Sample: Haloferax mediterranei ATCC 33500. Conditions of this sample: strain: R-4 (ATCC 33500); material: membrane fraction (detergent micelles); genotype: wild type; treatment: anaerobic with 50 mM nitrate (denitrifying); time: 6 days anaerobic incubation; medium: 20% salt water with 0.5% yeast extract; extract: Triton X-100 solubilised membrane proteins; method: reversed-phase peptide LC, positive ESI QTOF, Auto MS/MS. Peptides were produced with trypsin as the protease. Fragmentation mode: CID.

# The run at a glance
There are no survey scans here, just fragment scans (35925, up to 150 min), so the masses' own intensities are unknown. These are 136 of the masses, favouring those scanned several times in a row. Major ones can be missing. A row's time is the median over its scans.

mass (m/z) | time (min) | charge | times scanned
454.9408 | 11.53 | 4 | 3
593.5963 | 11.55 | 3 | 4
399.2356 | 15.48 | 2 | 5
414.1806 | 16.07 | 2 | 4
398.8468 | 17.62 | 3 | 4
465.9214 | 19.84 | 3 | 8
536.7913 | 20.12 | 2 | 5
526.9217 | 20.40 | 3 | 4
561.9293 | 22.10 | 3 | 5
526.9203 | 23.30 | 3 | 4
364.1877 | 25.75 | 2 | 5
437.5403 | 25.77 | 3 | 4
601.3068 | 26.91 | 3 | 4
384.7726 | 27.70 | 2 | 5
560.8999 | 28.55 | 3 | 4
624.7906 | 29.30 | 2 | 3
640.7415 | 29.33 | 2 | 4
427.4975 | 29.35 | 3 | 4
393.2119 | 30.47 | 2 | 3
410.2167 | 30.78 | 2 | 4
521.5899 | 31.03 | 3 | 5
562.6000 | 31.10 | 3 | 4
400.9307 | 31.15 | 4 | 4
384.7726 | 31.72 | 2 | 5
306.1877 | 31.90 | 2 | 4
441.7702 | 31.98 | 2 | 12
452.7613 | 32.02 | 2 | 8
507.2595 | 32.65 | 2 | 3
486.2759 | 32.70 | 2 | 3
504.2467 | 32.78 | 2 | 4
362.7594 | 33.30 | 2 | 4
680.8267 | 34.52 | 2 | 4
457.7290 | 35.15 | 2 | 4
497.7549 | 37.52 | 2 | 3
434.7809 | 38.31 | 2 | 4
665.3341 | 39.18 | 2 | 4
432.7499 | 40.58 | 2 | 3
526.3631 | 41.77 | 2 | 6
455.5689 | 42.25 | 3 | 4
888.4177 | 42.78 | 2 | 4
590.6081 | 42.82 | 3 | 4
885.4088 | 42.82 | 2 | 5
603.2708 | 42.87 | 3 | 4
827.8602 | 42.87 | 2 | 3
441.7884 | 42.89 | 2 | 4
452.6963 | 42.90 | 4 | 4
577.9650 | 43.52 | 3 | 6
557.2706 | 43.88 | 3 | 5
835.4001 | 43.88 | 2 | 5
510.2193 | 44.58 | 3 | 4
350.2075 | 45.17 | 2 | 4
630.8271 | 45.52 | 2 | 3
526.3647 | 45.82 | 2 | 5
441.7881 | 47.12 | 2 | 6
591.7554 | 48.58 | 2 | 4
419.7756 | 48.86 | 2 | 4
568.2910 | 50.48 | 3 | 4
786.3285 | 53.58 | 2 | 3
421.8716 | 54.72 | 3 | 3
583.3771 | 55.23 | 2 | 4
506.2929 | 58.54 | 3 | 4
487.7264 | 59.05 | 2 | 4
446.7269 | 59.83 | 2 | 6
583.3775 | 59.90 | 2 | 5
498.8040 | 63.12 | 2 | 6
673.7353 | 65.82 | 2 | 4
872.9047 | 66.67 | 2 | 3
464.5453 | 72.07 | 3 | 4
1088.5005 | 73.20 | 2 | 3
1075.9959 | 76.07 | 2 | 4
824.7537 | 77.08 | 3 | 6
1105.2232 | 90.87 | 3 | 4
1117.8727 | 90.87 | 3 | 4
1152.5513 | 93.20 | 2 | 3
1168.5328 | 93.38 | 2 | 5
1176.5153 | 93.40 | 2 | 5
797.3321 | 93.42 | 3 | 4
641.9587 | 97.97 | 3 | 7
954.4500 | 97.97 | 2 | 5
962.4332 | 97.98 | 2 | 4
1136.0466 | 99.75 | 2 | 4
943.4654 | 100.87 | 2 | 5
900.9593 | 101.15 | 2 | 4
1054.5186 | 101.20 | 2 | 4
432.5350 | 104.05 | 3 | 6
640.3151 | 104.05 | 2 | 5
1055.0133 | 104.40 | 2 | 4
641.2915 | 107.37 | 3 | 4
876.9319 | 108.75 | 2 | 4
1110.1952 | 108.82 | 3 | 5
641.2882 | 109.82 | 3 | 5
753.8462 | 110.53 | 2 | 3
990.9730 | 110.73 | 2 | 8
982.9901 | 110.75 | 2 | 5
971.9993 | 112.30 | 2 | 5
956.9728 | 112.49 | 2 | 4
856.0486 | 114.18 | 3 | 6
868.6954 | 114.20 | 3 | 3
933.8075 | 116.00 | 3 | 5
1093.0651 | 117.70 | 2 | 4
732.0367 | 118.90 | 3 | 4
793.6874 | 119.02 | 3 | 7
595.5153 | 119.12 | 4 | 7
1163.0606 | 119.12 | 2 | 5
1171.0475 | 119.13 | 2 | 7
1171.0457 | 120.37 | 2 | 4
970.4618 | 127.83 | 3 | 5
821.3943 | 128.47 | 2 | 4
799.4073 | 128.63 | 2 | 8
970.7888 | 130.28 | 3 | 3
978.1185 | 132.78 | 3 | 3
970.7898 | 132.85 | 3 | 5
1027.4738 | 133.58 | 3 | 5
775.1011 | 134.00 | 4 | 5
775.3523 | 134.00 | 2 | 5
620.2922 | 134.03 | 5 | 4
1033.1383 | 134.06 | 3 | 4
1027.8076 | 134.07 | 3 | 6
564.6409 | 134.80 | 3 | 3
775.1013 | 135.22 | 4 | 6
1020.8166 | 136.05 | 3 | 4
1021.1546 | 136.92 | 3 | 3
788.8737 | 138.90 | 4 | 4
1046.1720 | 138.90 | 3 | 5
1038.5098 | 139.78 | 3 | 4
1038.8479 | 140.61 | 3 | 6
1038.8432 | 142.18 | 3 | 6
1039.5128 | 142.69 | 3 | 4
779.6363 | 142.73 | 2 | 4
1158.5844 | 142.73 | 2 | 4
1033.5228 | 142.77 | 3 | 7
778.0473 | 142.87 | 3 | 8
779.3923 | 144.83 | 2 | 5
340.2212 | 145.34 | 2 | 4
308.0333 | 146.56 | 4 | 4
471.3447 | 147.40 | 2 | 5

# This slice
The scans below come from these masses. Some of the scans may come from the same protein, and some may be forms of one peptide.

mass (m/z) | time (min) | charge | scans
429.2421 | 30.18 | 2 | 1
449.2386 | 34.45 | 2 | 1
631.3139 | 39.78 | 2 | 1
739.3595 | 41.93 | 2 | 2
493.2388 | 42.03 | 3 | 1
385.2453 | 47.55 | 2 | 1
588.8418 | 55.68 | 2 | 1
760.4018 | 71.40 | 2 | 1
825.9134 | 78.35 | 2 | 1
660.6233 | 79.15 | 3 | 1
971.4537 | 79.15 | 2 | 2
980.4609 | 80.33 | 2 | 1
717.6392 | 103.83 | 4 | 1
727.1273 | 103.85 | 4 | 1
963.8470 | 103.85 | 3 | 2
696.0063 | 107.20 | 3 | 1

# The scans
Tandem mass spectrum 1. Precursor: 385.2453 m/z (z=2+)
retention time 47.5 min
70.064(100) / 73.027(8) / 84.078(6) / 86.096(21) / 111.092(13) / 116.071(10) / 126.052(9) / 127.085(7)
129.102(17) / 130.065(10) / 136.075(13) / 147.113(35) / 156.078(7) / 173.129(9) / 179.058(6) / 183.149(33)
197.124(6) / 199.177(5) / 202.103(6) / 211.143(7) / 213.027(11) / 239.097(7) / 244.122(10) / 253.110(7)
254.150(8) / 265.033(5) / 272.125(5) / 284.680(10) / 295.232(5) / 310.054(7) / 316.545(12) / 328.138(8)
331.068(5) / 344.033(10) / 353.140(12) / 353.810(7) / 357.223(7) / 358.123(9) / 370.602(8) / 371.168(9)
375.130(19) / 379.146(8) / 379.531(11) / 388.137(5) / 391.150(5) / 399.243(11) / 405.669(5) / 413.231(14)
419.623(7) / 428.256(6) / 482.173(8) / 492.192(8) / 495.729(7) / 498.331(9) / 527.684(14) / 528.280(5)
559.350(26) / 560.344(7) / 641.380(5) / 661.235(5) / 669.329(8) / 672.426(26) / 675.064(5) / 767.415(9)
Match: PLIEGLK 0.80 or something else 0.20
Protein: NAD-dependent epimerase/dehydratase family protein (nolA_2, I3R0T6), if the peptide is right
Annotation:
70.064(100) immonium P / 73.027(8) ? / 84.078(6) ? / 86.096(21) immonium L/I / 111.092(13) ? / 116.071(10) ? / 126.052(9) ? / 127.085(7) ?
129.102(17) y1-H2O+ / 130.065(10) ? / 136.075(13) ? / 147.113(35) y1+ / 156.078(7) ? / 173.129(9) ? / 179.058(6) ? / 183.149(33) a2+
197.124(6) ? / 199.177(5) ? / 202.103(6) ? / 211.143(7) b2+ / 213.027(11) ? / 239.097(7) ? / 244.122(10) ? / 253.110(7) ?
254.150(8) ? / 265.033(5) ? / 272.125(5) ? / 284.680(10) ? / 295.232(5) ? / 310.054(7) ? / 316.545(12) ? / 328.138(8) ?
331.068(5) ? / 344.033(10) ? / 353.140(12) ? / 353.810(7) ? / 357.223(7) ? / 358.123(9) ? / 370.602(8) ? / 371.168(9) ?
375.130(19) ? / 379.146(8) ? / 379.531(11) ? / 388.137(5) ? / 391.150(5) ? / 399.243(11) ? / 405.669(5) ? / 413.231(14) ?
419.623(7) ? / 428.256(6) y4-H2O+ / 482.173(8) ? / 492.192(8) ? / 495.729(7) ? / 498.331(9) ? / 527.684(14) ? / 528.280(5) ?
559.350(26) y5+ / 560.344(7) ? / 641.380(5) ? / 661.235(5) ? / 669.329(8) ? / 672.426(26) y6+ / 675.064(5) ? / 767.415(9) ?

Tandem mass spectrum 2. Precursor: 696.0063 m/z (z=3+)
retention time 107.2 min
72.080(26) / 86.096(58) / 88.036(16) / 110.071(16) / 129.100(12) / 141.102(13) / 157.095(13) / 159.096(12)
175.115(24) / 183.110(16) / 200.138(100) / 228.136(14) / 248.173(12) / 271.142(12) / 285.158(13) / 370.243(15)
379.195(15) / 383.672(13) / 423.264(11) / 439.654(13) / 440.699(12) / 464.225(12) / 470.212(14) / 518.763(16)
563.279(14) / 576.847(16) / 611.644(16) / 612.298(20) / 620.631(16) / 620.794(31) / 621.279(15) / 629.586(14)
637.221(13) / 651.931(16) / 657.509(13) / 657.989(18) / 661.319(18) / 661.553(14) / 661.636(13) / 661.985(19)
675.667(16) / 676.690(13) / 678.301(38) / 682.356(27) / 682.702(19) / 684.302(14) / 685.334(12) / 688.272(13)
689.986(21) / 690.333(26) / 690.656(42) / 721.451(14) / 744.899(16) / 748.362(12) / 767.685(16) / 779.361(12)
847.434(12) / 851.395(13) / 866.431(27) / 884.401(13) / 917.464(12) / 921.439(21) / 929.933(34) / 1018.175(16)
Match: no confident match

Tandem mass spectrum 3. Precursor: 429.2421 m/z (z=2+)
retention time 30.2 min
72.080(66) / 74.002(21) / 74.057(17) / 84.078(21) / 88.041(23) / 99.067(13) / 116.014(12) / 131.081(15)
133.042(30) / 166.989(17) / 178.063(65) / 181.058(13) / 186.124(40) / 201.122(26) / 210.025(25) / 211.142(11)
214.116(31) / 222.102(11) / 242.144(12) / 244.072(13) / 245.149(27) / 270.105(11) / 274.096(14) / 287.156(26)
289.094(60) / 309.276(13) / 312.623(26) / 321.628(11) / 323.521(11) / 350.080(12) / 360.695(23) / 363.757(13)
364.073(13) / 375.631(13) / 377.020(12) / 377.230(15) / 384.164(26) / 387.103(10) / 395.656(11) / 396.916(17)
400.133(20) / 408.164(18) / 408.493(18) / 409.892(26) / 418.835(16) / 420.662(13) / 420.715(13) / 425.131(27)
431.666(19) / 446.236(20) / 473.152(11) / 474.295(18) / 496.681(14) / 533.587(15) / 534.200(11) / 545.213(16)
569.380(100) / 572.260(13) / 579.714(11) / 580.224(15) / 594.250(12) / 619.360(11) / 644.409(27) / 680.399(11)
Match: not identified

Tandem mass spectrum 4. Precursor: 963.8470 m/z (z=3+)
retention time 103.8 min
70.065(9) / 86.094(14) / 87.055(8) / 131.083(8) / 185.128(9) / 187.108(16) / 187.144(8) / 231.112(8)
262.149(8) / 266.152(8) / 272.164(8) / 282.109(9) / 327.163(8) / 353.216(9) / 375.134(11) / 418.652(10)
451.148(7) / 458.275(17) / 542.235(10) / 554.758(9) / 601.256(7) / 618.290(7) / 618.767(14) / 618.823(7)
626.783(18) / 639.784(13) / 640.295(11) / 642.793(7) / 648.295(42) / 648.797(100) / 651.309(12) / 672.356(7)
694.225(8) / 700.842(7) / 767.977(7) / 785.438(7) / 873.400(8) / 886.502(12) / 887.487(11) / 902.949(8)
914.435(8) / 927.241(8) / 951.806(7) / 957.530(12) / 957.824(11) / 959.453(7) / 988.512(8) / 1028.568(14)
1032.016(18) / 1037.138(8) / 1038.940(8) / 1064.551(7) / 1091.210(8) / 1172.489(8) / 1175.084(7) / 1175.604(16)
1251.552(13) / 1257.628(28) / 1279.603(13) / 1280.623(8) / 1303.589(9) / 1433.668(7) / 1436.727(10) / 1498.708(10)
Match: LASVGITSVSGLAAADPSEIAATIDVPVSR, carrying a sodium ion in place of a proton (+21.982 Da) at an undetermined site 0.40 or something else 0.60
Protein: Poly(3-hydroxyalkanoate) polymerase subunit PhaC (phaC, I3R9Z4), if the peptide is right
Annotation:
70.065(9) immonium P / 86.094(14) immonium L/I / 87.055(8) ? / 131.083(8) ? / 185.128(9) b2+ / 187.108(16) ? / 187.144(8) ? / 231.112(8) ?
262.149(8) y2+ / 266.152(8) ? / 272.164(8) b3+ / 282.109(9) ? / 327.163(8) ? / 353.216(9) b4-H2O+ / 375.134(11) ? / 418.652(10) ?
451.148(7) ? / 458.275(17) y4+ / 542.235(10) ? / 554.758(9) ? / 601.256(7) ? / 618.290(7) ? / 618.767(14) ? / 618.823(7) ?
626.783(18) ? / 639.784(13) ? / 640.295(11) ? / 642.793(7) ? / 648.295(42) ? / 648.797(100) ? / 651.309(12) ? / 672.356(7) y6+
694.225(8) ? / 700.842(7) ? / 767.977(7) ? / 785.438(7) y7+ / 873.400(8) ? / 886.502(12) y8+ / 887.487(11) ? / 902.949(8) y18++
914.435(8) ? / 927.241(8) ? / 951.806(7) ? / 957.530(12) y9+ / 957.824(11) p-H2O+++ / 959.453(7) ? / 988.512(8) ? / 1028.568(14) y10+
1032.016(18) ? / 1037.138(8) ? / 1038.940(8) ? / 1064.551(7) ? / 1091.210(8) ? / 1172.489(8) ? / 1175.084(7) y24++ / 1175.604(16) ?
1251.552(13) ? / 1257.628(28) ? / 1279.603(13) ? / 1280.623(8) ? / 1303.589(9) ? / 1433.668(7) ? / 1436.727(10) ? / 1498.708(10) ?

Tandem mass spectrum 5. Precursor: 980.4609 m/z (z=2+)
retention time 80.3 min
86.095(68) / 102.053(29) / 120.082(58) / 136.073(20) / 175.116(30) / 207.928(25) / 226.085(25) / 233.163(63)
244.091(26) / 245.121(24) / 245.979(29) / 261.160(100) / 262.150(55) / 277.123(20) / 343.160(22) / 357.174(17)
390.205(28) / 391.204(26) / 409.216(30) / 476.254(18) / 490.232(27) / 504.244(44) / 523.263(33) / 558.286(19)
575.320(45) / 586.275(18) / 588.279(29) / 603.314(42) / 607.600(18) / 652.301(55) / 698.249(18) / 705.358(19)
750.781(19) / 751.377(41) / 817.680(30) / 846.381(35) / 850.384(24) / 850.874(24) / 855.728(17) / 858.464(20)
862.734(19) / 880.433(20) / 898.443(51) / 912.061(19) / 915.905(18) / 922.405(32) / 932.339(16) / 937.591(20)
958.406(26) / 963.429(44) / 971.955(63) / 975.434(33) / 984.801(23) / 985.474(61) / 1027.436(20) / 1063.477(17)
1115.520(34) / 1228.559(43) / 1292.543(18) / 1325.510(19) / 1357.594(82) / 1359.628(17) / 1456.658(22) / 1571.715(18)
Match: LFENVENESFVENFSR 0.99
Protein: Poly(3-hydroxyalkanoate) polymerase subunit PhaC (phaC, I3R9Z4)
Annotation:
86.095(68) immonium L/I / 102.053(29) ? / 120.082(58) immonium F / 136.073(20) ? / 175.116(30) y1+ / 207.928(25) ? / 226.085(25) ? / 233.163(63) a2+
244.091(26) internal-EN / 245.121(24) y2-NH3+ / 245.979(29) ? / 261.160(100) b2+ / 262.150(55) y2+ / 277.123(20) ? / 343.160(22) internal-ENV / 357.174(17) ?
390.205(28) b3+ / 391.204(26) y3-H2O+ / 409.216(30) y3+ / 476.254(18) a4+ / 490.232(27) internal-FENV / 504.244(44) b4+ / 523.263(33) y4+ / 558.286(19) ?
575.320(45) a5+ / 586.275(18) ? / 588.279(29) ? / 603.314(42) b5+ / 607.600(18) ? / 652.301(55) y5+ / 698.249(18) ? / 705.358(19) ?
750.781(19) ? / 751.377(41) y6+ / 817.680(30) ? / 846.381(35) ? / 850.384(24) y14++ / 850.874(24) ? / 855.728(17) ? / 858.464(20) ?
862.734(19) ? / 880.433(20) y7-H2O+ / 898.443(51) y7+ / 912.061(19) ? / 915.905(18) ? / 922.405(32) ? / 932.339(16) ? / 937.591(20) ?
958.406(26) b8-NH3+ / 963.429(44) ? / 971.955(63) p-NH3++ / 975.434(33) b8+ / 984.801(23) ? / 985.474(61) y8+ / 1027.436(20) ? / 1063.477(17) ?
1115.520(34) ? / 1228.559(43) y10+ / 1292.543(18) ? / 1325.510(19) ? / 1357.594(82) y11+ / 1359.628(17) ? / 1456.658(22) y12+ / 1571.715(18) ?

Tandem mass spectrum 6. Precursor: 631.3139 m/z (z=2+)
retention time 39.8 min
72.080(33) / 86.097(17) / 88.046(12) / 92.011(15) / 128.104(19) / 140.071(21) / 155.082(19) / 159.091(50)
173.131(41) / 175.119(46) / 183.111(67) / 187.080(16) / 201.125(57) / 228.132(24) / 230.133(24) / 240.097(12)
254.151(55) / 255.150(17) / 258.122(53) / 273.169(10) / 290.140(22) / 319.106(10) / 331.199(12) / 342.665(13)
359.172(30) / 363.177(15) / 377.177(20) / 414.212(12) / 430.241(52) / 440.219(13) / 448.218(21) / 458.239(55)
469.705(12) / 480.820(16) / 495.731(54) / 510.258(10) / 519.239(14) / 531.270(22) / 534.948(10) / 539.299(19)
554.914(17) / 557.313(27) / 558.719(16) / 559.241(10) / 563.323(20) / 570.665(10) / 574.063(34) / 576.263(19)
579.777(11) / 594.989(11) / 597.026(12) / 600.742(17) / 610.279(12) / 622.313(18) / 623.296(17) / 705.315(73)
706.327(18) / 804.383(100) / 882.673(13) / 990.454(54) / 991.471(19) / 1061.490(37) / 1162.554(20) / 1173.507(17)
Match: VTAWVEQASDR 0.99
Protein: Poly(3-hydroxyalkanoate) polymerase subunit PhaC (phaC, I3R9Z4)
Annotation:
72.080(33) immonium V / 86.097(17) ? / 88.046(12) ? / 92.011(15) ? / 128.104(19) ? / 140.071(21) ? / 155.082(19) ? / 159.091(50) immonium W
173.131(41) a2+ / 175.119(46) y1+ / 183.111(67) b2-H2O+ / 187.080(16) ? / 201.125(57) b2+ / 228.132(24) ? / 230.133(24) ? / 240.097(12) ?
254.151(55) b3-H2O+ / 255.150(17) ? / 258.122(53) internal-AW / 273.169(10) ? / 290.140(22) y2+ / 319.106(10) ? / 331.199(12) ? / 342.665(13) ?
359.172(30) y3-H2O+ / 363.177(15) ? / 377.177(20) y3+ / 414.212(12) ? / 430.241(52) a4+ / 440.219(13) ? / 448.218(21) y4+ / 458.239(55) b4+
469.705(12) ? / 480.820(16) ? / 495.731(54) y8++ / 510.258(10) ? / 519.239(14) ? / 531.270(22) ? / 534.948(10) ? / 539.299(19) b5-H2O+
554.914(17) ? / 557.313(27) b5+ / 558.719(16) ? / 559.241(10) y5-NH3+ / 563.323(20) ? / 570.665(10) ? / 574.063(34) ? / 576.263(19) y5+
579.777(11) ? / 594.989(11) ? / 597.026(12) ? / 600.742(17) ? / 610.279(12) ? / 622.313(18) p-H2O++ / 623.296(17) ? / 705.315(73) y6+
706.327(18) ? / 804.383(100) y7+ / 882.673(13) ? / 990.454(54) y8+ / 991.471(19) ? / 1061.490(37) y9+ / 1162.554(20) y10+ / 1173.507(17) ?

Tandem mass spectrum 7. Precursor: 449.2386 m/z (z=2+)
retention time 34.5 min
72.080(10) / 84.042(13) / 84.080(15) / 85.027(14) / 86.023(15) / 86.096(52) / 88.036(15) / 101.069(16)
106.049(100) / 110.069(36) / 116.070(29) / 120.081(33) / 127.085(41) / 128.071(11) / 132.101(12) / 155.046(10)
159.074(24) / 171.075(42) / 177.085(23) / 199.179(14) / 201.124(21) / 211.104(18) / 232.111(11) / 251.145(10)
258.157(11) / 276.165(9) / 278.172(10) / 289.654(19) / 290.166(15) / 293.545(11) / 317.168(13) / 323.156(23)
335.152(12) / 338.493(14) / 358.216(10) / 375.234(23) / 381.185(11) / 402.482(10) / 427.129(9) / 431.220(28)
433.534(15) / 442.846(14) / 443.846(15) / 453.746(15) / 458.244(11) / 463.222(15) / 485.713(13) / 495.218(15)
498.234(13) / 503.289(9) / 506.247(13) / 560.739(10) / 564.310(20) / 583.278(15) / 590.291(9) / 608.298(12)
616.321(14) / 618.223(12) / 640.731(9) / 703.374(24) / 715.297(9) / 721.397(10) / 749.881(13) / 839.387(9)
Match: EVEHILAS 0.90
Protein: NAD-dependent epimerase/dehydratase family protein (nolA_2, I3R0T6)
Annotation:
72.080(10) immonium V / 84.042(13) ? / 84.080(15) ? / 85.027(14) ? / 86.023(15) ? / 86.096(52) immonium L/I / 88.036(15) ? / 101.069(16) ?
106.049(100) y1+ / 110.069(36) immonium H / 116.070(29) ? / 120.081(33) ? / 127.085(41) ? / 128.071(11) ? / 132.101(12) ? / 155.046(10) ?
159.074(24) y2-H2O+ / 171.075(42) ? / 177.085(23) y2+ / 199.179(14) ? / 201.124(21) a2+ / 211.104(18) b2-H2O+ / 232.111(11) ? / 251.145(10) ?
258.157(11) ? / 276.165(9) ? / 278.172(10) ? / 289.654(19) ? / 290.166(15) y3+ / 293.545(11) ? / 317.168(13) ? / 323.156(23) ?
335.152(12) ? / 338.493(14) ? / 358.216(10) ? / 375.234(23) ? / 381.185(11) ? / 402.482(10) ? / 427.129(9) ? / 431.220(28) ?
433.534(15) ? / 442.846(14) ? / 443.846(15) ? / 453.746(15) ? / 458.244(11) ? / 463.222(15) ? / 485.713(13) ? / 495.218(15) b4+
498.234(13) ? / 503.289(9) ? / 506.247(13) ? / 560.739(10) ? / 564.310(20) ? / 583.278(15) ? / 590.291(9) b5-H2O+ / 608.298(12) b5+
616.321(14) ? / 618.223(12) ? / 640.731(9) ? / 703.374(24) b6-H2O+ / 715.297(9) ? / 721.397(10) b6+ / 749.881(13) ? / 839.387(9) ?

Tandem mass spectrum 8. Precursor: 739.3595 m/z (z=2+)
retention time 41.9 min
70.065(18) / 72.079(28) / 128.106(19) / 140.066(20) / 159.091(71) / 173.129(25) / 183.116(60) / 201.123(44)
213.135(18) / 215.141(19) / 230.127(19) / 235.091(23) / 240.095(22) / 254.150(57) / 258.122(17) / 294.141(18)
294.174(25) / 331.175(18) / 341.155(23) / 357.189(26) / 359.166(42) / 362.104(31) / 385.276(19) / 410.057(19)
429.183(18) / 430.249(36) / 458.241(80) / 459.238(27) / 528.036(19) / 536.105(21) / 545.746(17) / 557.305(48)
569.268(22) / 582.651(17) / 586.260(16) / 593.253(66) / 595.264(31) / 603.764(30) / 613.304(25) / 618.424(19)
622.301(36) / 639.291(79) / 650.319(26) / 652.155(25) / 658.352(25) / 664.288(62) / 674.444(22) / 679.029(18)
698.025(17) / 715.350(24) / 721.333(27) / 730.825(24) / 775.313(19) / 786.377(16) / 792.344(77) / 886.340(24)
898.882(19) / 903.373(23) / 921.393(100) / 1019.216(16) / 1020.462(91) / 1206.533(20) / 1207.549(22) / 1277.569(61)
Relative to scan 6, the neutral mass is about 216.09 Da heavier. The peaks in common include scan 6's b2+, b4+ and b5+. Moved by the same mass, divided by the ion's charge: that scan's y5+ to 792.344 (y7+ here), y6+ to 921.393 (y8+ here), y7+ to 1020.462 (y9+ here), y8+ to 1206.533 (y10+ here), y8++ to 603.764 (y10++ here).
Match: VTAWVEQASDRTD 0.90
Protein: Poly(3-hydroxyalkanoate) polymerase subunit PhaC (phaC, I3R9Z4)
Annotation:
70.065(18) ? / 72.079(28) immonium V / 128.106(19) ? / 140.066(20) ? / 159.091(71) immonium W / 173.129(25) a2+ / 183.116(60) b2-H2O+ / 201.123(44) b2+
213.135(18) ? / 215.141(19) ? / 230.127(19) internal-AW-CO / 235.091(23) y2+ / 240.095(22) ? / 254.150(57) b3-H2O+ / 258.122(17) internal-AW / 294.141(18) ?
294.174(25) ? / 331.175(18) ? / 341.155(23) internal-SDR-H2O / 357.189(26) internal-AWV / 359.166(42) internal-SDR / 362.104(31) ? / 385.276(19) ? / 410.057(19) ?
429.183(18) ? / 430.249(36) ? / 458.241(80) b4+ / 459.238(27) ? / 528.036(19) ? / 536.105(21) ? / 545.746(17) ? / 557.305(48) b5+
569.268(22) ? / 582.651(17) ? / 586.260(16) ? / 593.253(66) y5+ / 595.264(31) y10-NH3++ / 603.764(30) y10++ / 613.304(25) b11-H2O++ / 618.424(19) ?
622.301(36) b11++ / 639.291(79) y11++ / 650.319(26) ? / 652.155(25) ? / 658.352(25) ? / 664.288(62) y6+ / 674.444(22) ? / 679.029(18) ?
698.025(17) ? / 715.350(24) ? / 721.333(27) ? / 730.825(24) p-NH3++ / 775.313(19) y7-NH3+ / 786.377(16) ? / 792.344(77) y7+ / 886.340(24) ?
898.882(19) ? / 903.373(23) y8-H2O+ / 921.393(100) y8+ / 1019.216(16) ? / 1020.462(91) y9+ / 1206.533(20) y10+ / 1207.549(22) ? / 1277.569(61) y11+

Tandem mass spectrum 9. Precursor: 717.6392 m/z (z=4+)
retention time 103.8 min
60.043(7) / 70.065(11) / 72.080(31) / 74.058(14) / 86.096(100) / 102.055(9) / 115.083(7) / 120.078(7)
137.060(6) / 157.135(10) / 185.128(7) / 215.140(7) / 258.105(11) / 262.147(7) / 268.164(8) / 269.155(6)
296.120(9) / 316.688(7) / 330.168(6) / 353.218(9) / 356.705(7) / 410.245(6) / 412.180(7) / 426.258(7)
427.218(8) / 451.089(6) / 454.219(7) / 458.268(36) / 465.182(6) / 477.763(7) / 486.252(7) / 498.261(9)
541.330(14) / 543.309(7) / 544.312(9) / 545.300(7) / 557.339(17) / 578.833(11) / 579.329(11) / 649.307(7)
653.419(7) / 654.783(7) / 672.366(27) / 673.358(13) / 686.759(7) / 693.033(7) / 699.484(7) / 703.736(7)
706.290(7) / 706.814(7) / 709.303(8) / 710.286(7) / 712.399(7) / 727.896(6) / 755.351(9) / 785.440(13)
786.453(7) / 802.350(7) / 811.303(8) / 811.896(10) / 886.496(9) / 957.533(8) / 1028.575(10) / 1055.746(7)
Match: LASVGITSVSGLAAADPSEIAATIDVPVSR 0.90
Protein: Poly(3-hydroxyalkanoate) polymerase subunit PhaC (phaC, I3R9Z4)
Annotation:
60.043(7) immonium S / 70.065(11) immonium P / 72.080(31) immonium V / 74.058(14) ? / 86.096(100) immonium L/I / 102.055(9) immonium E / 115.083(7) ? / 120.078(7) ?
137.060(6) ? / 157.135(10) a2+ / 185.128(7) b2+ / 215.140(7) internal-IT / 258.105(11) internal-AAD / 262.147(7) y2+ / 268.164(8) ? / 269.155(6) ?
296.120(9) ? / 316.688(7) ? / 330.168(6) internal-SEI / 353.218(9) b4-H2O+ / 356.705(7) ? / 410.245(6) b5-H2O+ / 412.180(7) ? / 426.258(7) ?
427.218(8) internal-PSEI / 451.089(6) ? / 454.219(7) ? / 458.268(36) y4+ / 465.182(6) ? / 477.763(7) ? / 486.252(7) ? / 498.261(9) ?
541.330(14) b6+ / 543.309(7) ? / 544.312(9) ? / 545.300(7) ? / 557.339(17) y5+ / 578.833(11) ? / 579.329(11) ? / 649.307(7) ?
653.419(7) ? / 654.783(7) ? / 672.366(27) y6+ / 673.358(13) ? / 686.759(7) ? / 693.033(7) ? / 699.484(7) ? / 703.736(7) ?
706.290(7) ? / 706.814(7) ? / 709.303(8) ? / 710.286(7) ? / 712.399(7) ? / 727.896(6) y14++ / 755.351(9) ? / 785.440(13) y7+
786.453(7) ? / 802.350(7) ? / 811.303(8) ? / 811.896(10) ? / 886.496(9) y8+ / 957.533(8) y9+ / 1028.575(10) y10+ / 1055.746(7) ?

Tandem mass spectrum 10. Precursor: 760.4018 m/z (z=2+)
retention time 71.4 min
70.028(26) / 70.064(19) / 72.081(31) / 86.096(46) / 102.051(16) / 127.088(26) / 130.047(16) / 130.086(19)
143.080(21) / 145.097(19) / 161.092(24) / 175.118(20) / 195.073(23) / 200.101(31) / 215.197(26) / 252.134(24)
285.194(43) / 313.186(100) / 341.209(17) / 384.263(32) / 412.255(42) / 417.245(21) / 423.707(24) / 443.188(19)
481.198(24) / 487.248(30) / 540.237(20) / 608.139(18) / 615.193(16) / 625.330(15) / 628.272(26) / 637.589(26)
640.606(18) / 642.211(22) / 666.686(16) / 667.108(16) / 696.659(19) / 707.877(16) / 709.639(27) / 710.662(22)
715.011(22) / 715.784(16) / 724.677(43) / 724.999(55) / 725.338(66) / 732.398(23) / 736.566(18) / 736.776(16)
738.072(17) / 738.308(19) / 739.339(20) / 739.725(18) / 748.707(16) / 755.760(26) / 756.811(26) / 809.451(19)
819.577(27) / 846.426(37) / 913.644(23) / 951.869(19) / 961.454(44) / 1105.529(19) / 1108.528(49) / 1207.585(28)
Match: AAGLVFDDTGGVLER 0.90
Protein: Poly(3-hydroxyalkanoate) polymerase subunit PhaC (phaC, I3R9Z4)
Annotation:
70.028(26) ? / 70.064(19) ? / 72.081(31) immonium V / 86.096(46) immonium L/I / 102.051(16) ? / 127.088(26) ? / 130.047(16) ? / 130.086(19) ?
143.080(21) b2+ / 145.097(19) ? / 161.092(24) ? / 175.118(20) y1+ / 195.073(23) ? / 200.101(31) b3+ / 215.197(26) ? / 252.134(24) ?
285.194(43) ? / 313.186(100) b4+ / 341.209(17) ? / 384.263(32) ? / 412.255(42) b5+ / 417.245(21) y3+ / 423.707(24) ? / 443.188(19) ?
481.198(24) ? / 487.248(30) ? / 540.237(20) ? / 608.139(18) ? / 615.193(16) ? / 625.330(15) ? / 628.272(26) ? / 637.589(26) ?
640.606(18) ? / 642.211(22) ? / 666.686(16) ? / 667.108(16) ? / 696.659(19) ? / 707.877(16) ? / 709.639(27) ? / 710.662(22) ?
715.011(22) ? / 715.784(16) ? / 724.677(43) ? / 724.999(55) ? / 725.338(66) ? / 732.398(23) ? / 736.566(18) ? / 736.776(16) ?
738.072(17) ? / 738.308(19) ? / 739.339(20) ? / 739.725(18) ? / 748.707(16) ? / 755.760(26) ? / 756.811(26) ? / 809.451(19) ?
819.577(27) ? / 846.426(37) y8+ / 913.644(23) ? / 951.869(19) ? / 961.454(44) y9+ / 1105.529(19) ? / 1108.528(49) y10+ / 1207.585(28) y11+

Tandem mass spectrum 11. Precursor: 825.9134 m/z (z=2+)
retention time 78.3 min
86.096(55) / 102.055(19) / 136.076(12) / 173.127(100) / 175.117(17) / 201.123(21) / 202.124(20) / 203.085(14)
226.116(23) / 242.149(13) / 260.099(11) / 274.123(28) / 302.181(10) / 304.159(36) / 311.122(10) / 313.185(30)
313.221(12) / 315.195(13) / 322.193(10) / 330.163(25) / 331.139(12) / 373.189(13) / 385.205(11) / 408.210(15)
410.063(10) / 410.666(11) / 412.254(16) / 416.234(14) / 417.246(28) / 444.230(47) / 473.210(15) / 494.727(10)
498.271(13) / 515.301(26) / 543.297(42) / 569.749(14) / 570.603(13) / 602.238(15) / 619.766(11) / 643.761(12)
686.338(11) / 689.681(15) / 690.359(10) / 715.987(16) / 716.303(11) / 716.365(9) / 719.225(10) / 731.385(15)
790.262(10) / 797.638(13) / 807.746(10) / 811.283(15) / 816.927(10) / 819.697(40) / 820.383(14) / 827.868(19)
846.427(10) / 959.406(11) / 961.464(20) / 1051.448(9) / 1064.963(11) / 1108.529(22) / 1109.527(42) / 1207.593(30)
Relative to scan 10, the neutral mass is about 131.02 Da heavier. Recurring here: that scan's y1+, y3+, y8+, y9+, y10+ and y11+.
Match: MAAGLVFDDTGGVLER 0.99
Protein: Poly(3-hydroxyalkanoate) polymerase subunit PhaC (phaC, I3R9Z4)
Annotation:
86.096(55) immonium L/I / 102.055(19) immonium E / 136.076(12) ? / 173.127(100) ? / 175.117(17) y1+ / 201.123(21) ? / 202.124(20) ? / 203.085(14) b2+
226.116(23) ? / 242.149(13) internal-AGL / 260.099(11) ? / 274.123(28) b3+ / 302.181(10) ? / 304.159(36) y2+ / 311.122(10) ? / 313.185(30) internal-AAGL
313.221(12) ? / 315.195(13) ? / 322.193(10) ? / 330.163(25) ? / 331.139(12) b4+ / 373.189(13) ? / 385.205(11) ? / 408.210(15) ?
410.063(10) ? / 410.666(11) ? / 412.254(16) ? / 416.234(14) a5+ / 417.246(28) y3+ / 444.230(47) b5+ / 473.210(15) ? / 494.727(10) ?
498.271(13) ? / 515.301(26) a6+ / 543.297(42) b6+ / 569.749(14) ? / 570.603(13) ? / 602.238(15) ? / 619.766(11) ? / 643.761(12) ?
686.338(11) ? / 689.681(15) ? / 690.359(10) b7+ / 715.987(16) ? / 716.303(11) ? / 716.365(9) y14-NH3++ / 719.225(10) ? / 731.385(15) ?
790.262(10) ? / 797.638(13) ? / 807.746(10) ? / 811.283(15) ? / 816.927(10) ? / 819.697(40) ? / 820.383(14) ? / 827.868(19) ?
846.427(10) y8+ / 959.406(11) ? / 961.464(20) y9+ / 1051.448(9) ? / 1064.963(11) ? / 1108.529(22) y10+ / 1109.527(42) ? / 1207.593(30) y11+

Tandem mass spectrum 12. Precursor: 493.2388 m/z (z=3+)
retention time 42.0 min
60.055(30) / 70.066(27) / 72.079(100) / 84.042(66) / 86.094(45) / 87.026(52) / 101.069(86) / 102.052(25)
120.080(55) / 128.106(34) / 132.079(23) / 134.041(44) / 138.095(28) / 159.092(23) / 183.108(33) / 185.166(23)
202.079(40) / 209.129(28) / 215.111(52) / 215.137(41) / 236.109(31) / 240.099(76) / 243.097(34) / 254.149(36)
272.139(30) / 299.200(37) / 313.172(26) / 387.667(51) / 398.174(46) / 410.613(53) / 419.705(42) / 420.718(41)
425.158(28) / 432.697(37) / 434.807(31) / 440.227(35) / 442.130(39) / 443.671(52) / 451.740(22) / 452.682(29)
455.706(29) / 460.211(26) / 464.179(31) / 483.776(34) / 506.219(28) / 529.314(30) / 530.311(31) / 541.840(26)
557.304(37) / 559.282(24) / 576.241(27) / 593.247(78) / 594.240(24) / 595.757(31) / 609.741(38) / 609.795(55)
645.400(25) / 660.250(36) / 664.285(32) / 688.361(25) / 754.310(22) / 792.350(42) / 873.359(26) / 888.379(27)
The same neutral mass as scan 8, in a different charge state and at about the same time. Shared peaks include scan 8's b5+, y5+, y6+ and y7+.
Match: VTAWVEQASDRTD 0.90
Protein: Poly(3-hydroxyalkanoate) polymerase subunit PhaC (phaC, I3R9Z4)
Annotation:
60.055(30) ? / 70.066(27) ? / 72.079(100) immonium V / 84.042(66) ? / 86.094(45) ? / 87.026(52) ? / 101.069(86) immonium Q / 102.052(25) ?
120.080(55) ? / 128.106(34) ? / 132.079(23) ? / 134.041(44) ? / 138.095(28) ? / 159.092(23) immonium W / 183.108(33) ? / 185.166(23) ?
202.079(40) ? / 209.129(28) ? / 215.111(52) ? / 215.137(41) ? / 236.109(31) ? / 240.099(76) ? / 243.097(34) ? / 254.149(36) b3-H2O+
272.139(30) ? / 299.200(37) ? / 313.172(26) ? / 387.667(51) y7-H2O++ / 398.174(46) ? / 410.613(53) ? / 419.705(42) ? / 420.718(41) ?
425.158(28) ? / 432.697(37) ? / 434.807(31) ? / 440.227(35) b4-H2O+ / 442.130(39) ? / 443.671(52) ? / 451.740(22) ? / 452.682(29) y8-NH3++
455.706(29) ? / 460.211(26) y12+++ / 464.179(31) ? / 483.776(34) ? / 506.219(28) y4+ / 529.314(30) ? / 530.311(31) ? / 541.840(26) ?
557.304(37) b5+ / 559.282(24) ? / 576.241(27) ? / 593.247(78) y5+ / 594.240(24) ? / 595.757(31) ? / 609.741(38) ? / 609.795(55) ?
645.400(25) ? / 660.250(36) ? / 664.285(32) y6+ / 688.361(25) ? / 754.310(22) ? / 792.350(42) y7+ / 873.359(26) ? / 888.379(27) ?

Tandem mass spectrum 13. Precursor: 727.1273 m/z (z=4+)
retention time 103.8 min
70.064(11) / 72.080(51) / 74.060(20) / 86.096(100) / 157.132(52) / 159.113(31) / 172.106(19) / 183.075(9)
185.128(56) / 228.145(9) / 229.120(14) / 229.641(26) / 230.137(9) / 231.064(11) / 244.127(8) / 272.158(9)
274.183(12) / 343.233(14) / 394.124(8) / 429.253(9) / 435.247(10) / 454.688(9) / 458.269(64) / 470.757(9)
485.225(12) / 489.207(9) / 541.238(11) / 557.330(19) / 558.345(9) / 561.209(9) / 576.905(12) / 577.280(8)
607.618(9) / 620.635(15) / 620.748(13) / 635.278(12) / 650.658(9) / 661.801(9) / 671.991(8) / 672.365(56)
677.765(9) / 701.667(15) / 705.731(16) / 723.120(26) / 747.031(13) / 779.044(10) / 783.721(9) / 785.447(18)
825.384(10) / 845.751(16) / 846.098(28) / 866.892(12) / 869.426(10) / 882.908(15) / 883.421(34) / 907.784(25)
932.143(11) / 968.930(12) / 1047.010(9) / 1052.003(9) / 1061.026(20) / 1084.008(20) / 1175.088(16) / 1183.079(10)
Match: LASVGITSVSGLAAADPSEIAATIDVPVSR + a calcium ion in place of two protons (+37.947 Da) (site open) 0.40 or something else 0.60
Protein: Poly(3-hydroxyalkanoate) polymerase subunit PhaC (phaC, I3R9Z4), if the peptide is right
Annotation:
70.064(11) immonium P / 72.080(51) immonium V / 74.060(20) immonium T / 86.096(100) immonium L/I / 157.132(52) a2+ / 159.113(31) ? / 172.106(19) y3-H2O++ / 183.075(9) ?
185.128(56) b2+ / 228.145(9) ? / 229.120(14) ? / 229.641(26) y4++ / 230.137(9) ? / 231.064(11) ? / 244.127(8) internal-SVG / 272.158(9) b3+
274.183(12) ? / 343.233(14) ? / 394.124(8) ? / 429.253(9) ? / 435.247(10) ? / 454.688(9) ? / 458.269(64) y4+ / 470.757(9) y9-NH3++
485.225(12) ? / 489.207(9) ? / 541.238(11) ? / 557.330(19) y5+ / 558.345(9) ? / 561.209(9) ? / 576.905(12) ? / 577.280(8) ?
607.618(9) ? / 620.635(15) ? / 620.748(13) ? / 635.278(12) ? / 650.658(9) ? / 661.801(9) ? / 671.991(8) ? / 672.365(56) y6+
677.765(9) ? / 701.667(15) ? / 705.731(16) ? / 723.120(26) ? / 747.031(13) ? / 779.044(10) ? / 783.721(9) ? / 785.447(18) y7+
825.384(10) ? / 845.751(16) ? / 846.098(28) ? / 866.892(12) y17-NH3++ / 869.426(10) ? / 882.908(15) ? / 883.421(34) ? / 907.784(25) ?
932.143(11) ? / 968.930(12) ? / 1047.010(9) ? / 1052.003(9) ? / 1061.026(20) ? / 1084.008(20) ? / 1175.088(16) ? / 1183.079(10) y24++

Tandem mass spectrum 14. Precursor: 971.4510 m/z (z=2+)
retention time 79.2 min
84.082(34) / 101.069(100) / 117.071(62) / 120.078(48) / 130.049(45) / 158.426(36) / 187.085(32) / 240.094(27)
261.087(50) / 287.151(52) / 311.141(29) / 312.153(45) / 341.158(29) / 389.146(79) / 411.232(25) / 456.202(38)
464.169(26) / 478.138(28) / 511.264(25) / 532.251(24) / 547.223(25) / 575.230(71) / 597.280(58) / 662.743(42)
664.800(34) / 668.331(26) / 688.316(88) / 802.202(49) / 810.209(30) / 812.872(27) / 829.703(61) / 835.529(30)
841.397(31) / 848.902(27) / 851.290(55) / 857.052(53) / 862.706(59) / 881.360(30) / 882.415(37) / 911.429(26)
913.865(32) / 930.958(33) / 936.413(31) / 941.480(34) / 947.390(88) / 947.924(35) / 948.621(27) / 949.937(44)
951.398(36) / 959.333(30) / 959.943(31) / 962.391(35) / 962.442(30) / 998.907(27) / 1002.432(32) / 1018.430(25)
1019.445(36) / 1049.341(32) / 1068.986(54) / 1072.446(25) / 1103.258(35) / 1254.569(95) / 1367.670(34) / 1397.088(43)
Match: MEQWLSDGIDVAGETYK 0.99
Protein: Poly(3-hydroxyalkanoate) polymerase subunit PhaC (phaC, I3R9Z4)
Annotation:
84.082(34) ? / 101.069(100) immonium Q / 117.071(62) ? / 120.078(48) ? / 130.049(45) ? / 158.426(36) ? / 187.085(32) ? / 240.094(27) ?
261.087(50) b2+ / 287.151(52) ? / 311.141(29) ? / 312.153(45) ? / 341.158(29) ? / 389.146(79) b3+ / 411.232(25) ? / 456.202(38) ?
464.169(26) ? / 478.138(28) ? / 511.264(25) ? / 532.251(24) ? / 547.223(25) ? / 575.230(71) b4+ / 597.280(58) y5+ / 662.743(42) ?
664.800(34) ? / 668.331(26) y6+ / 688.316(88) b5+ / 802.202(49) ? / 810.209(30) ? / 812.872(27) ? / 829.703(61) ? / 835.529(30) ?
841.397(31) y15++ / 848.902(27) ? / 851.290(55) ? / 857.052(53) ? / 862.706(59) ? / 881.360(30) ? / 882.415(37) y8+ / 911.429(26) ?
913.865(32) ? / 930.958(33) ? / 936.413(31) ? / 941.480(34) ? / 947.390(88) b8+ / 947.924(35) ? / 948.621(27) ? / 949.937(44) ?
951.398(36) ? / 959.333(30) ? / 959.943(31) ? / 962.391(35) ? / 962.442(30) p-H2O++ / 998.907(27) ? / 1002.432(32) ? / 1018.430(25) ?
1019.445(36) ? / 1049.341(32) ? / 1068.986(54) ? / 1072.446(25) ? / 1103.258(35) ? / 1254.569(95) y12+ / 1367.670(34) y13+ / 1397.088(43) ?

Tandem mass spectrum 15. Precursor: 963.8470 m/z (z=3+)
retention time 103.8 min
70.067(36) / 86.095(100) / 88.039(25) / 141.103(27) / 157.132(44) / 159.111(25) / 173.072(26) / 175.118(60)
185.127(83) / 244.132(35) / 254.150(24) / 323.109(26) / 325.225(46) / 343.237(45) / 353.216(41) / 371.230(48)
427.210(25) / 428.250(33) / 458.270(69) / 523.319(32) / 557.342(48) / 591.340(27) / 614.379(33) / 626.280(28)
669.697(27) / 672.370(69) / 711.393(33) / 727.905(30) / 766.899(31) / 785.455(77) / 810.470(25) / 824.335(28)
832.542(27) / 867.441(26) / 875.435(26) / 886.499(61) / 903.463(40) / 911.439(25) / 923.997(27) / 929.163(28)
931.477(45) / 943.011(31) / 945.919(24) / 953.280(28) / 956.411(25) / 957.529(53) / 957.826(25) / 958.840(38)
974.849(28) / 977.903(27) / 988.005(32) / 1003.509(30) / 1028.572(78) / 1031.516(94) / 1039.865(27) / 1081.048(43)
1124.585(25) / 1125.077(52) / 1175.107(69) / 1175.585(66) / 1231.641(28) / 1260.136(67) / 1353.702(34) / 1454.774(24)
Relative to scan 9, the neutral mass is about 21.99 Da heavier. The peaks in common include scan 9's y4+, y5+, y6+, y7+, y8+, y9+, y10+ and y14++.
Match: LASVGITSVSGLAAADPSEIAATIDVPVSR plus a sodium ion in place of a proton (+21.982 Da), site not determined 0.90
Protein: Poly(3-hydroxyalkanoate) polymerase subunit PhaC (phaC, I3R9Z4)
Annotation:
70.067(36) immonium P / 86.095(100) immonium L/I / 88.039(25) immonium D / 141.103(27) ? / 157.132(44) a2+ / 159.111(25) ? / 173.072(26) ? / 175.118(60) y1+
185.127(83) b2+ / 244.132(35) ? / 254.150(24) b3-H2O+ / 323.109(26) ? / 325.225(46) ? / 343.237(45) ? / 353.216(41) b4-H2O+ / 371.230(48) b4+
427.210(25) ? / 428.250(33) b5+ / 458.270(69) y4+ / 523.319(32) b6-H2O+ / 557.342(48) y5+ / 591.340(27) ? / 614.379(33) ? / 626.280(28) ?
669.697(27) ? / 672.370(69) y6+ / 711.393(33) b8-H2O+ / 727.905(30) y14++ / 766.899(31) ? / 785.455(77) y7+ / 810.470(25) b9-H2O+ / 824.335(28) ?
832.542(27) ? / 867.441(26) y17++ / 875.435(26) ? / 886.499(61) y8+ / 903.463(40) ? / 911.439(25) ? / 923.997(27) ? / 929.163(28) ?
931.477(45) ? / 943.011(31) ? / 945.919(24) ? / 953.280(28) ? / 956.411(25) ? / 957.529(53) y9+ / 957.826(25) p-H2O+++ / 958.840(38) ?
974.849(28) ? / 977.903(27) ? / 988.005(32) y20++ / 1003.509(30) ? / 1028.572(78) y10+ / 1031.516(94) y21++ / 1039.865(27) ? / 1081.048(43) y22++
1124.585(25) y23++ / 1125.077(52) y23++ 13C / 1175.107(69) y24++ / 1175.585(66) ? / 1231.641(28) y25++ / 1260.136(67) y26++ / 1353.702(34) ? / 1454.774(24) y14+

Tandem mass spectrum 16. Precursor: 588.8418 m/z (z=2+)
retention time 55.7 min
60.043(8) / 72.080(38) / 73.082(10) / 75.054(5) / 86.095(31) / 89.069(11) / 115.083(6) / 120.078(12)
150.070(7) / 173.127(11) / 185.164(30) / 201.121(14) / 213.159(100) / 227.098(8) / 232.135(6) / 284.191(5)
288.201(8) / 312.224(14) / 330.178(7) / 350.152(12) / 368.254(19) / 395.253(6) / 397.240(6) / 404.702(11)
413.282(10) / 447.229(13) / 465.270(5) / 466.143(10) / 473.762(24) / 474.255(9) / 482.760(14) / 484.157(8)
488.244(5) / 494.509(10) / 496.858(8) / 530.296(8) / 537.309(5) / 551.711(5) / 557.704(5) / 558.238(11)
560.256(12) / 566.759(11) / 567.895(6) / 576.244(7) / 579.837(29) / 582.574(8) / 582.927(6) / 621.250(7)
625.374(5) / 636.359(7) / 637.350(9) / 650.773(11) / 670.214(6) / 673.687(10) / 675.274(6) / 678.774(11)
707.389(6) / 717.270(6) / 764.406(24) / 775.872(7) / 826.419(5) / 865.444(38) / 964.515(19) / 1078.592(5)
Match: VLVTGATGFVGR 0.90
Protein: NAD-dependent epimerase/dehydratase family protein (nolA_2, I3R0T6)
Annotation:
60.043(8) ? / 72.080(38) immonium V / 73.082(10) ? / 75.054(5) ? / 86.095(31) immonium L/I / 89.069(11) ? / 115.083(6) ? / 120.078(12) immonium F
150.070(7) ? / 173.127(11) internal-VT-CO / 185.164(30) a2+ / 201.121(14) internal-VT / 213.159(100) b2+ / 227.098(8) ? / 232.135(6) y2+ / 284.191(5) ?
288.201(8) ? / 312.224(14) b3+ / 330.178(7) ? / 350.152(12) ? / 368.254(19) ? / 395.253(6) ? / 397.240(6) ? / 404.702(11) ?
413.282(10) b4+ / 447.229(13) ? / 465.270(5) ? / 466.143(10) ? / 473.762(24) y10-H2O++ / 474.255(9) y10-NH3++ / 482.760(14) y10++ / 484.157(8) ?
488.244(5) ? / 494.509(10) ? / 496.858(8) ? / 530.296(8) y11-H2O++ / 537.309(5) ? / 551.711(5) ? / 557.704(5) ? / 558.238(11) ?
560.256(12) ? / 566.759(11) ? / 567.895(6) ? / 576.244(7) ? / 579.837(29) p-H2O++ / 582.574(8) ? / 582.927(6) ? / 621.250(7) ?
625.374(5) ? / 636.359(7) ? / 637.350(9) ? / 650.773(11) ? / 670.214(6) ? / 673.687(10) ? / 675.274(6) ? / 678.774(11) ?
707.389(6) y7+ / 717.270(6) ? / 764.406(24) y8+ / 775.872(7) ? / 826.419(5) ? / 865.444(38) y9+ / 964.515(19) y10+ / 1078.592(5) ?

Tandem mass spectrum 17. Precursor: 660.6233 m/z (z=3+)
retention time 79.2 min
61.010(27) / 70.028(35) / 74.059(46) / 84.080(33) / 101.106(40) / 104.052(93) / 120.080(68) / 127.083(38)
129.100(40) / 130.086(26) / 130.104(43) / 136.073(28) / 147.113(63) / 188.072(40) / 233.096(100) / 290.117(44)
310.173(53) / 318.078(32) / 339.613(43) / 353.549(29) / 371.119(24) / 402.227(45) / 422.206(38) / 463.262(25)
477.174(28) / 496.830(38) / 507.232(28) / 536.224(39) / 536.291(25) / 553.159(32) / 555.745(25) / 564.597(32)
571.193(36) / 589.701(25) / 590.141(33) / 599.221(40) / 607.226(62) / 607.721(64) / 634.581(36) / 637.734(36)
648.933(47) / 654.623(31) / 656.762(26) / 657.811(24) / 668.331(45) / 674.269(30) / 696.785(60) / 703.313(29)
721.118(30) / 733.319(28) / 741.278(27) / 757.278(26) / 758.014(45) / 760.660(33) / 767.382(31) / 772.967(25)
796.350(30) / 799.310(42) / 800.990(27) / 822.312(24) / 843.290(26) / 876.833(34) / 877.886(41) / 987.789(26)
Match: MEQWLSDGIDVAGETYK with a potassium ion in place of a proton (+37.956 Da) (unlocalised) 0.40 or something else 0.60
Protein: Poly(3-hydroxyalkanoate) polymerase subunit PhaC (phaC, I3R9Z4), if the peptide is right
Annotation:
61.010(27) ? / 70.028(35) ? / 74.059(46) y1++ / 84.080(33) immonium K-NH3 / 101.106(40) immonium K / 104.052(93) immonium M / 120.080(68) ? / 127.083(38) ?
129.100(40) y1-H2O+ / 130.086(26) y1-NH3+ / 130.104(43) ? / 136.073(28) immonium Y / 147.113(63) y1+ / 188.072(40) ? / 233.096(100) a2+ / 290.117(44) ?
310.173(53) y2+ / 318.078(32) ? / 339.613(43) ? / 353.549(29) ? / 371.119(24) ? / 402.227(45) ? / 422.206(38) ? / 463.262(25) ?
477.174(28) ? / 496.830(38) ? / 507.232(28) ? / 536.224(39) ? / 536.291(25) ? / 553.159(32) ? / 555.745(25) ? / 564.597(32) ?
571.193(36) ? / 589.701(25) ? / 590.141(33) ? / 599.221(40) ? / 607.226(62) ? / 607.721(64) ? / 634.581(36) ? / 637.734(36) ?
648.933(47) ? / 654.623(31) p-H2O+++ / 656.762(26) ? / 657.811(24) ? / 668.331(45) y6+ / 674.269(30) ? / 696.785(60) ? / 703.313(29) y13++
721.118(30) ? / 733.319(28) ? / 741.278(27) ? / 757.278(26) ? / 758.014(45) ? / 760.660(33) ? / 767.382(31) y7+ / 772.967(25) ?
796.350(30) y14++ / 799.310(42) ? / 800.990(27) ? / 822.312(24) ? / 843.290(26) ? / 876.833(34) ? / 877.886(41) ? / 987.789(26) ?

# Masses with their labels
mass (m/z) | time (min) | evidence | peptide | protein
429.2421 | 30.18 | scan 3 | unknown | -
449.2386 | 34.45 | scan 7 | EVEHILAS | NAD-dependent epimerase/dehydratase family protein (I3R0T6)
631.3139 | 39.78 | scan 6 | VTAWVEQASDR | phaC
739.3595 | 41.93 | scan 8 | VTAWVEQASDRTD | phaC
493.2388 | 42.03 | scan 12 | VTAWVEQASDRTD | phaC
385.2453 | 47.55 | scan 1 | PLIEGLK (uncertain) | NAD-dependent epimerase/dehydratase family protein (I3R0T6), if the peptide is right
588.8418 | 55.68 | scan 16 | VLVTGATGFVGR | NAD-dependent epimerase/dehydratase family protein (I3R0T6)
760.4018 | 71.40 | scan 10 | AAGLVFDDTGGVLER | phaC
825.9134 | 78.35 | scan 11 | MAAGLVFDDTGGVLER | phaC
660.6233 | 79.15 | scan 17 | MEQWLSDGIDVAGETYK with a potassium ion in place of a proton (+37.956 Da) (unlocalised) (only a guess) | phaC, if the peptide is right
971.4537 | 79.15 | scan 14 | MEQWLSDGIDVAGETYK | phaC
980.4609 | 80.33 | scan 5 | LFENVENESFVENFSR | phaC
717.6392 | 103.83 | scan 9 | LASVGITSVSGLAAADPSEIAATIDVPVSR | phaC
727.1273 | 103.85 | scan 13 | LASVGITSVSGLAAADPSEIAATIDVPVSR with a calcium ion in place of two protons (+37.947 Da); the site is not settled (only a guess) | phaC, if the peptide is right
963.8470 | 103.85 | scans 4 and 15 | LASVGITSVSGLAAADPSEIAATIDVPVSR, carrying a sodium ion in place of a proton (+21.982 Da) at an undetermined site | phaC
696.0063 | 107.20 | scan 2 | unknown | -

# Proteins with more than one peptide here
- Scans 5, 6, 8, 9, 10, 11, 12, 14 and 15: 7 peptides of Poly(3-hydroxyalkanoate) polymerase subunit PhaC (phaC, I3R9Z4). These scans cover residues 173-188, 232-264 and 450-492 of its 492 residues. Scans 4, 13 and 17 may belong here too.
- Scans 7 and 16: 2 peptides of NAD-dependent epimerase/dehydratase family protein (nolA_2, I3R0T6). These scans cover residues 3-14 and 124-131 of its 310 residues. Scan 1 may belong here too.